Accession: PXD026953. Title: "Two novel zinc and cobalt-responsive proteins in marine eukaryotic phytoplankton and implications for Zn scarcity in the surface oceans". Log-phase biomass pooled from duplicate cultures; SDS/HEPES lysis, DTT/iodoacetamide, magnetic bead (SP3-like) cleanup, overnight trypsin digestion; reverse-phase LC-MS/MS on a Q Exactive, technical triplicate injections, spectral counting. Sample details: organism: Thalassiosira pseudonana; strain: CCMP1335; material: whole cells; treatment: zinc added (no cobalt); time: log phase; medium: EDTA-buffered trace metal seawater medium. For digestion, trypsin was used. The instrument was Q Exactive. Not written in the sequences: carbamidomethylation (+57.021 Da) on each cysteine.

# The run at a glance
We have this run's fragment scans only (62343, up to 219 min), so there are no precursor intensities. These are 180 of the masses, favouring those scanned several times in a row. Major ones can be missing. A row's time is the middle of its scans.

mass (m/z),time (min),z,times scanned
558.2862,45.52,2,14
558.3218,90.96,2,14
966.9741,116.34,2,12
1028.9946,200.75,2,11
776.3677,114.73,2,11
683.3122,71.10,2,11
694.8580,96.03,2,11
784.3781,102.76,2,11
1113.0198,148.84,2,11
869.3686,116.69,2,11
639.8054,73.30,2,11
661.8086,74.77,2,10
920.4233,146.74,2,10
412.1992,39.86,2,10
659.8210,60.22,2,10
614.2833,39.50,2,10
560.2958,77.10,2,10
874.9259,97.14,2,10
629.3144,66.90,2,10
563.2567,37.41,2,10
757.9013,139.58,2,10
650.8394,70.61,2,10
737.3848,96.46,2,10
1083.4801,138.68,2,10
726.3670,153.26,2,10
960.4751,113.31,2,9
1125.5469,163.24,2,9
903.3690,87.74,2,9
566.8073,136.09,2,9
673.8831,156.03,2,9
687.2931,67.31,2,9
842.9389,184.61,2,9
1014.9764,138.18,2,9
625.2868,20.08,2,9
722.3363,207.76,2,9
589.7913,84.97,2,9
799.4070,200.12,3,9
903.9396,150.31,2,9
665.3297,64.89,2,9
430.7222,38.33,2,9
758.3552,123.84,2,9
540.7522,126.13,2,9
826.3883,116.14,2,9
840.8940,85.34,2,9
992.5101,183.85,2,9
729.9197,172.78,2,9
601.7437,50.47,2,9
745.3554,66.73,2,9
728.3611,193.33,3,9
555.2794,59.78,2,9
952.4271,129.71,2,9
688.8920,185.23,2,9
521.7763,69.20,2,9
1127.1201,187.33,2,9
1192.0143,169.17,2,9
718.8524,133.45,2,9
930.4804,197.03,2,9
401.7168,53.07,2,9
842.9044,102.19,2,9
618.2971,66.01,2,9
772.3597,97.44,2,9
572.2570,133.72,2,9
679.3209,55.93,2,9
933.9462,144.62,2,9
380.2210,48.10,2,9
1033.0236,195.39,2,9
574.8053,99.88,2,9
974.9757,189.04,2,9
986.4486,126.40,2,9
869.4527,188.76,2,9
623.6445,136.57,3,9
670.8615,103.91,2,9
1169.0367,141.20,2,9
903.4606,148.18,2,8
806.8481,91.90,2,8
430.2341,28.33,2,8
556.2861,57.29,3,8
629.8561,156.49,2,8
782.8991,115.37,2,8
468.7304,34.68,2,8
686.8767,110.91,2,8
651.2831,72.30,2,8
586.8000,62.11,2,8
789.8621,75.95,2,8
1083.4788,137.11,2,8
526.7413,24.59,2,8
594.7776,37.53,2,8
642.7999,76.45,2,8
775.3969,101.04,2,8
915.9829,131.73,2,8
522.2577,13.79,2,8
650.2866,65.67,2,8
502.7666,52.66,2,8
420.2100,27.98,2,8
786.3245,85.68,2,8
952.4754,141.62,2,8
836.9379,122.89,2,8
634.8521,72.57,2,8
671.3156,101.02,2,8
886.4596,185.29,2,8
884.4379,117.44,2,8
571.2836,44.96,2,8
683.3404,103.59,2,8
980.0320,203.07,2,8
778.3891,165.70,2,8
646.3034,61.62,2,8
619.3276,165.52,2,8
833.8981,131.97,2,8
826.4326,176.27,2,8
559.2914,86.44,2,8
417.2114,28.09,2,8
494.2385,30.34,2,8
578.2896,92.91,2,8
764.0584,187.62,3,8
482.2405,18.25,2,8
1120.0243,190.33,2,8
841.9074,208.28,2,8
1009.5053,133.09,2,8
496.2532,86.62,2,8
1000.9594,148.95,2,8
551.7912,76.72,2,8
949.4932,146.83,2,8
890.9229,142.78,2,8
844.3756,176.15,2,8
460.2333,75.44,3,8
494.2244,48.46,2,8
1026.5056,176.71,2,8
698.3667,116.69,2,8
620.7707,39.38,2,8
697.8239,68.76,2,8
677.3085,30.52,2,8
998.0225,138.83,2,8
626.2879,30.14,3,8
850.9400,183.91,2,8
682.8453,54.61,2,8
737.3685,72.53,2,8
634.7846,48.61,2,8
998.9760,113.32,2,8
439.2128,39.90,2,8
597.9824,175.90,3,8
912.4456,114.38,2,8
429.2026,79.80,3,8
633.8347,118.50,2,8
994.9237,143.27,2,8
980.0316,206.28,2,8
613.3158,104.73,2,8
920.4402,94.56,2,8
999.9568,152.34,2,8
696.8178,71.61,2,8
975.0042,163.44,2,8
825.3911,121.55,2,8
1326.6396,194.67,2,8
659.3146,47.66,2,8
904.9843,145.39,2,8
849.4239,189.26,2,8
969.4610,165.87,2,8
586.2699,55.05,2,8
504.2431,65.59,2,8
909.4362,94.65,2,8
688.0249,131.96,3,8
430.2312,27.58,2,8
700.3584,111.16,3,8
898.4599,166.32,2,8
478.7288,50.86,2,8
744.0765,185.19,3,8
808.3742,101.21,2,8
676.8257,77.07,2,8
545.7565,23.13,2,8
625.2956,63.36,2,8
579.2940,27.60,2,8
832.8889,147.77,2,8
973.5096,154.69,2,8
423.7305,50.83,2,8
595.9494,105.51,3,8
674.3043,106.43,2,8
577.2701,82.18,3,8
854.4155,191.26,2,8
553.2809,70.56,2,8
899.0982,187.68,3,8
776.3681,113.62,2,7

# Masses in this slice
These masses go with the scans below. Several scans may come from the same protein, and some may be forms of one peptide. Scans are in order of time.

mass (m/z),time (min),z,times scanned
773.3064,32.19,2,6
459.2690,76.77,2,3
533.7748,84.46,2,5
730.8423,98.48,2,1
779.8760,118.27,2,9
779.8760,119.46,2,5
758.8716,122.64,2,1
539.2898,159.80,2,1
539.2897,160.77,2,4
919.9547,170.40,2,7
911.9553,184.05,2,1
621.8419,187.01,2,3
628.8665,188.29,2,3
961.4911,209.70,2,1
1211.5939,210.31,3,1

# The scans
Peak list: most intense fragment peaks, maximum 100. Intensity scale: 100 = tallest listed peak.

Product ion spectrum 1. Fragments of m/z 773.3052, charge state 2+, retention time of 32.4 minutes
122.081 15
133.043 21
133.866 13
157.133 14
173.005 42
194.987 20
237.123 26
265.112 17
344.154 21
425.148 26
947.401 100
Proposed sequence: TYCSSPGESGQCGR - low, 60%
Source protein: Uncharacterized protein (THAPSDRAFT_22349, B8BZU6, Thalassiosira pseudonana), if the peptide is right
Peak assignments: 947.401 -> y9, 425.148 -> b3, 237.123 -> a2, 133.043 -> C(cam) immonium

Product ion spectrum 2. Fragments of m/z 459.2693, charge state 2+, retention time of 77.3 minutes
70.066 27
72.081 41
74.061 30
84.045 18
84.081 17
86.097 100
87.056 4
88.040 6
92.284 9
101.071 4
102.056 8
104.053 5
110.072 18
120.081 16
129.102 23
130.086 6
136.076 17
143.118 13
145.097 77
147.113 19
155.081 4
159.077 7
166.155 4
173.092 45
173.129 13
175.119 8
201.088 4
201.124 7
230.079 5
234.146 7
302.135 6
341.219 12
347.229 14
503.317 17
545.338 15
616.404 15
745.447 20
Proposed sequence: TAELGVLSK - very high, 99%
Source protein: Uncharacterized protein (THAPSDRAFT_1953, B8BSE1, Thalassiosira pseudonana)
Peak assignments: 147.113 -> y1, 234.146 -> y2, 347.229 -> y3, 503.317 -> y5, 616.404 -> y6, 745.447 -> y7, 173.092 -> b2, 302.135 -> b3, 129.102 -> y1-H2O, 130.086 -> y1-NH3, 155.081 -> b2-H2O, 74.061 -> a1, 145.097 -> a2, 173.129 -> internal LS-CO, 201.088 -> internal AE, 201.124 -> internal LS, 72.081 -> V immonium, 84.045 -> E-H2O immonium, 84.081 -> K-NH3 immonium, 86.097 -> L/I immonium, 102.056 -> E immonium

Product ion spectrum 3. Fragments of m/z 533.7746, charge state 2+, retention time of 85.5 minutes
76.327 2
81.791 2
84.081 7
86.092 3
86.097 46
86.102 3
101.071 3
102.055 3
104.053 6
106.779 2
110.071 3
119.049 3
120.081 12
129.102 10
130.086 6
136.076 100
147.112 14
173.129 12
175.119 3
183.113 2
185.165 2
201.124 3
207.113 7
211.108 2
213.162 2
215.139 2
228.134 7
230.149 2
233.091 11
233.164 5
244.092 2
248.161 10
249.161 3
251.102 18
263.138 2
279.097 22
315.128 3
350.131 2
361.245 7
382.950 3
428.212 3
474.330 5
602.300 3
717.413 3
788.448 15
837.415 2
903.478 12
Proposed sequence: YDANELLTK - very high, 99%
Source protein: Prohibitin (THAPSDRAFT_17349, B8BS69, Thalassiosira pseudonana)
Peak assignments: 147.112 -> y1, 248.161 -> y2, 361.245 -> y3, 474.330 -> y4, 717.413 -> y6, 788.448 -> y7, 903.478 -> y8, 279.097 -> b2, 350.131 -> b3, 129.102 -> y1-H2O, 130.086 -> y1-NH3, 230.149 -> y2-H2O, 251.102 -> a2, 215.139 -> internal LT, 244.092 -> internal NE, 315.128 -> internal ANE, 428.212 -> internal ANEL, 84.081 -> K-NH3 immonium, 86.097 -> L/I immonium, 102.055 -> E immonium, 136.076 -> Y immonium

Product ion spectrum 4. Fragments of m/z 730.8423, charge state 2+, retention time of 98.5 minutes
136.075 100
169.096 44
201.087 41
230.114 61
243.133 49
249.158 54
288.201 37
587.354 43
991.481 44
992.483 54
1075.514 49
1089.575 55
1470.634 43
Proposed sequence: AENAGNDAMGEIIR - high, 90%
Source protein: AAA+ ATPase domain-containing protein (THAPSDRAFT_32805, B8BWJ8, Thalassiosira pseudonana)
Peak assignments: 288.201 -> y2, 587.354 -> y5, 1075.514 -> y10, 201.087 -> b2

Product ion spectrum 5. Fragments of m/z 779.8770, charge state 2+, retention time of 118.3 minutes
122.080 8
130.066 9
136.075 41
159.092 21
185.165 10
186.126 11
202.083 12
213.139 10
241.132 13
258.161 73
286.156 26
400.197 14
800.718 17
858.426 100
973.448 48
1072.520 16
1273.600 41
Proposed sequence: WVNSVDPNNMLNR - high, 90%
Source protein: Uncharacterized protein (THAPSDRAFT_1953, B8BSE1, Thalassiosira pseudonana)
Peak assignments: 858.426 -> y7, 973.448 -> y8, 1072.520 -> y9, 1273.600 -> y11, 286.156 -> b2, 400.197 -> b3, 258.161 -> a2, 202.083 -> internal NS, 159.092 -> W immonium

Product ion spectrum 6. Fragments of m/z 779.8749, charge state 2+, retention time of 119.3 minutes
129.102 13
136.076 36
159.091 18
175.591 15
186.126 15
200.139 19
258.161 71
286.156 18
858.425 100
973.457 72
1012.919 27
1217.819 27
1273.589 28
Same precursor as scan 5. Recurring here: that scan's b2, y7, y8 and y11.
Proposed sequence: WVNSVDPNNMLNR - high, 90%
Source protein: Uncharacterized protein (THAPSDRAFT_1953, B8BSE1, Thalassiosira pseudonana)
Peak assignments: 858.425 -> y7, 973.457 -> y8, 1273.589 -> y11, 286.156 -> b2, 258.161 -> a2, 159.091 -> W immonium

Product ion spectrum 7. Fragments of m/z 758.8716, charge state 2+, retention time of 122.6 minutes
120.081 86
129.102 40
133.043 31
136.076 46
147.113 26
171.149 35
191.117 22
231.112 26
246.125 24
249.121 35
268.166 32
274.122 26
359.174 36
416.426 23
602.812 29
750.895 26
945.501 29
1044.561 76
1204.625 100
Proposed sequence: no confident match

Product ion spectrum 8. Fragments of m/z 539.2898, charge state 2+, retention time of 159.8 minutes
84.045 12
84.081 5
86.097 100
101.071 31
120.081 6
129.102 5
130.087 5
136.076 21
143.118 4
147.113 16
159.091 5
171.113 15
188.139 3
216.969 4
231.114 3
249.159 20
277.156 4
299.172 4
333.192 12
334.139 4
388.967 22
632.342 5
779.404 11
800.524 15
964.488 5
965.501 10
Proposed sequence: LGQFADLWK - very high, 99%
Source protein: Triose or hexose phosphate/phosphate translocator (Tpt2, B8C698, Thalassiosira pseudonana)
Peak assignments: 147.113 -> y1, 333.192 -> y2, 632.342 -> y5, 779.404 -> y6, 964.488 -> y8, 171.113 -> b2, 299.172 -> b3, 129.102 -> y1-H2O, 130.087 -> y1-NH3, 143.118 -> a2, 334.139 -> internal FAD, 84.045 -> Q-NH3 immonium, 84.081 -> K-NH3 immonium, 86.097 -> L/I immonium, 101.071 -> Q immonium, 120.081 -> F immonium, 159.091 -> W immonium

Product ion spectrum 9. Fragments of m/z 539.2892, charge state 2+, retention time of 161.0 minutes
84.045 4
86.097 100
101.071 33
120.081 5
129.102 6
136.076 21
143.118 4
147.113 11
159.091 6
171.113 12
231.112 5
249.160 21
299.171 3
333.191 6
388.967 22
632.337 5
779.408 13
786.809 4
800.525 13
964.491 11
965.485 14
The same precursor as scan 8. Recurring here: scan 8's b2, b3, y1, y2, y5, y6 and y8.
Proposed sequence: LGQFADLWK - very high, 99%
Source protein: Triose or hexose phosphate/phosphate translocator (Tpt2, B8C698, Thalassiosira pseudonana)
Peak assignments: 147.113 -> y1, 333.191 -> y2, 632.337 -> y5, 779.408 -> y6, 964.491 -> y8, 171.113 -> b2, 299.171 -> b3, 129.102 -> y1-H2O, 143.118 -> a2, 84.045 -> Q-NH3 immonium, 86.097 -> L/I immonium, 101.071 -> Q immonium, 120.081 -> F immonium, 159.091 -> W immonium

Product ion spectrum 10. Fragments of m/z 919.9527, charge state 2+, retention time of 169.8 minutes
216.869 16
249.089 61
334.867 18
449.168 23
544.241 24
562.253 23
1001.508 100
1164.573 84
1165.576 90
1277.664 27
Proposed sequence: M(+15.99)TAELIYPVAIEEGMR - high, 90%
Source protein: Elongation factor Tu, chloroplastic (tufA, A0T100, Thalassiosira pseudonana)
Peak assignments: 1001.508 -> y9, 1164.573 -> y10, 1277.664 -> y11, 249.089 -> b2, 449.168 -> b4, 562.253 -> b5, 544.241 -> b5-H2O, 1165.576 -> y10 13C

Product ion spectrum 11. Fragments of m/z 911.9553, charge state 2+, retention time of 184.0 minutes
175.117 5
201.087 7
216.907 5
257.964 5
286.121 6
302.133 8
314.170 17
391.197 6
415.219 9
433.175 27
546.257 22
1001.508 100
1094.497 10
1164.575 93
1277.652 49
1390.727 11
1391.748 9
Relative to scan 10, this peptide measures about 15.99 Da lighter. The peaks in common include scan 10's y9, y10 and y11. Moved by the same mass: scan 10's b4 to 433.175, b5 to 546.257.
Proposed sequence: MTAELIYPVAIEEGMR - high, 90%
Source protein: Elongation factor Tu, chloroplastic (tufA, A0T100, Thalassiosira pseudonana)
Peak assignments: 175.117 -> y1, 1001.508 -> y9, 1164.575 -> y10, 1277.652 -> y11, 1390.727 -> y12, 433.175 -> b4, 546.257 -> b5, 286.121 -> b3-H2O, 201.087 -> internal AE, 302.133 -> internal TAE, 314.170 -> internal AEL, 415.219 -> internal TAEL

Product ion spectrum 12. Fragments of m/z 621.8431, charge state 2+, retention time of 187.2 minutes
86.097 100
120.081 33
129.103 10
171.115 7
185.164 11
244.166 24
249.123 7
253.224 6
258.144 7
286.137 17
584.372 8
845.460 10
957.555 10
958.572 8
Proposed sequence: DGILEMLQVPK - high, 90%
Source protein: Amino acid transporter transmembrane domain-containing protein (THAPSDRAFT_23142, B8C604, Thalassiosira pseudonana)
Peak assignments: 244.166 -> y2, 584.372 -> y5, 957.555 -> y8, 286.137 -> b3, 129.103 -> y1-H2O, 258.144 -> a3, 171.115 -> internal GI, 86.097 -> L/I immonium

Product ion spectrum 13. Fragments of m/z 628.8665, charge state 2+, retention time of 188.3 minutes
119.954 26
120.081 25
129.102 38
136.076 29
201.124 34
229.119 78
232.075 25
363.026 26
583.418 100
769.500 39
Proposed sequence: LDTSAWPLLLK - high, 90%
Source protein: Uncharacterized protein (THAPSDRAFT_508, B8C572, Thalassiosira pseudonana)
Peak assignments: 583.418 -> y5, 769.500 -> y6, 229.119 -> b2, 129.102 -> y1-H2O, 201.124 -> a2

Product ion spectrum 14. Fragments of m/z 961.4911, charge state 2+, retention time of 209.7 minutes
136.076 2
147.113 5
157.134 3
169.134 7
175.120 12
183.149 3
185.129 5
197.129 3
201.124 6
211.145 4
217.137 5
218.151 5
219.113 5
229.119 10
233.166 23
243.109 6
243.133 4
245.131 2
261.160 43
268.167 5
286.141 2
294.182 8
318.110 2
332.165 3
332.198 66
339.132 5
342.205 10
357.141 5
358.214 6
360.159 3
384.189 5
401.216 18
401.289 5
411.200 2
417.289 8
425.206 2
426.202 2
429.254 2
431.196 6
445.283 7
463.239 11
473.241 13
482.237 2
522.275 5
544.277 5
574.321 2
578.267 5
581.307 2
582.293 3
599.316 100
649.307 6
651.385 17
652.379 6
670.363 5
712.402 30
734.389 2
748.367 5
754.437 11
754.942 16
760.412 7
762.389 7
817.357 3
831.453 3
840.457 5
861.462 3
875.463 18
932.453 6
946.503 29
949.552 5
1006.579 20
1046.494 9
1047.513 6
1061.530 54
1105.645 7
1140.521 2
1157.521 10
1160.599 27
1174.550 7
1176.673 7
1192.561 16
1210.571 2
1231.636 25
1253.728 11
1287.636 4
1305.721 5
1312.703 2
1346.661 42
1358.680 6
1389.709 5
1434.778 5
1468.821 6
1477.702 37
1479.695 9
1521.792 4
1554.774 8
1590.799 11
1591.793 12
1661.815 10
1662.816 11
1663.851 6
Proposed sequence: IFALMDAVDAYIPTPER - very high, 99%
Source protein: Elongation factor Tu, chloroplastic (tufA, A0T100, Thalassiosira pseudonana)
Peak assignments: 175.120 -> y1, 401.216 -> y3, 599.316 -> y5, 712.402 -> y6, 875.463 -> y7, 946.503 -> y8, 1061.530 -> y9, 1160.599 -> y10, 1231.636 -> y11, 1346.661 -> y12, 1477.702 -> y13, 1590.799 -> y14, 1661.815 -> y15, 261.160 -> b2, 332.198 -> b3, 445.283 -> b4, 762.389 -> b7, 861.462 -> b8, 1047.513 -> b10, 384.189 -> y3-NH3, 581.307 -> y5-H2O, 582.293 -> y5-NH3, 233.166 -> a2, 417.289 -> a4, 734.389 -> a7, 157.134 -> internal AL-CO, 183.149 -> internal IP-CO, 185.129 -> internal AL, 211.145 -> internal IP, 217.137 -> internal LM-CO, 219.113 -> internal FA, 245.131 -> internal LM, 286.141 -> internal DAV, 318.110 -> internal MDA, 360.159 -> internal LMD, 425.206 -> internal PTPE, 431.196 -> internal ALMD, 463.239 -> internal FALM, 136.076 -> Y immonium, 1591.793 -> y14 13C, 1662.816 -> y15 13C

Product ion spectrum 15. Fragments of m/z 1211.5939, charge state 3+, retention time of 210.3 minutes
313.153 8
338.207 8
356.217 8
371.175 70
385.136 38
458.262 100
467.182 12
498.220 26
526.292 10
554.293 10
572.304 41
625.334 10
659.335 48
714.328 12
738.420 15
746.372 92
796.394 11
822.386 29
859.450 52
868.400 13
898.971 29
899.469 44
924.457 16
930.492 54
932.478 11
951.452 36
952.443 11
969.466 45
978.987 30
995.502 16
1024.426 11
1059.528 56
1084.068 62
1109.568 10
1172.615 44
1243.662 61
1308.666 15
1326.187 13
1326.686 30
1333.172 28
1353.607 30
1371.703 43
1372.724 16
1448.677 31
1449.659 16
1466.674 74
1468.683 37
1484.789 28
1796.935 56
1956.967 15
Proposed sequence: ELLSTYDFPGDDIPICPGSALQAIEALSSNPDVK - very high, 99%
Source protein: Elongation factor Tu, chloroplastic (tufA, A0T100, Thalassiosira pseudonana)
Peak assignments: 458.262 -> y4, 572.304 -> y5, 659.335 -> y6, 746.372 -> y7, 859.450 -> y8, 930.492 -> y9, 1059.528 -> y10, 1172.615 -> y11, 1243.662 -> y12, 1371.703 -> y13, 1484.789 -> y14, 1796.935 -> y18, 898.971 -> y18++, 1956.967 -> y19, 978.987 -> y19++, 1084.068 -> y21++, 356.217 -> b3, 822.386 -> b7, 969.466 -> b8, 1466.674 -> b13, 554.293 -> y5-H2O, 338.207 -> b3-H2O, 526.292 -> b5-H2O, 951.452 -> b8-H2O, 1448.677 -> b13-H2O, 313.153 -> internal PGSA, 371.175 -> internal PIC, 385.136 -> internal PGDD, 498.220 -> internal PGDDI, 899.469 -> y18++ 13C

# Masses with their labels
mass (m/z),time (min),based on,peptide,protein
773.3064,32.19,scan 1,TYCSSPGESGQCGR (uncertain),"Uncharacterized protein (B8BZU6), if the peptide is right"
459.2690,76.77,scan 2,TAELGVLSK,Uncharacterized protein (B8BSE1)
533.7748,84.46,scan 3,YDANELLTK,Prohibitin (B8BS69)
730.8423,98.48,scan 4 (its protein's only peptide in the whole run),AENAGNDAMGEIIR,AAA+ ATPase domain-containing protein (B8BWJ8) (rests on one peptide)
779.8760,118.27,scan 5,WVNSVDPNNMLNR,Uncharacterized protein (B8BSE1)
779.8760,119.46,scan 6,WVNSVDPNNMLNR,Uncharacterized protein (B8BSE1)
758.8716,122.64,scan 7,unknown,-
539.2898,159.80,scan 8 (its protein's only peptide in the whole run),LGQFADLWK,Tpt2 (rests on one peptide)
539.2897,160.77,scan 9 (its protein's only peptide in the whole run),LGQFADLWK,Tpt2 (rests on one peptide)
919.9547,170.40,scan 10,M(+15.99)TAELIYPVAIEEGMR,tufA
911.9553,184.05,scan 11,MTAELIYPVAIEEGMR,tufA
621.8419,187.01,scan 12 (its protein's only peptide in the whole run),DGILEMLQVPK,Amino acid transporter transmembrane domain-containing protein (B8C604) (rests on one peptide)
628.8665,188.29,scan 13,LDTSAWPLLLK,Uncharacterized protein (B8C572)
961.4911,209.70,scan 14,IFALMDAVDAYIPTPER,tufA
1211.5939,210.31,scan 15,ELLSTYDFPGDDIPICPGSALQAIEALSSNPDVK,tufA

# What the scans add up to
- Scans 2, 5 and 6: 2 peptides of Uncharacterized protein (THAPSDRAFT_1953, B8BSE1, Thalassiosira pseudonana). These scans cover residues 64-76 and 110-118 of its 237 residues.
- Scans 10, 11, 14 and 15: 3 peptides of Elongation factor Tu, chloroplastic (tufA, A0T100, Thalassiosira pseudonana). These scans cover residues 156-189, 199-215 and 374-389 of its 409 residues.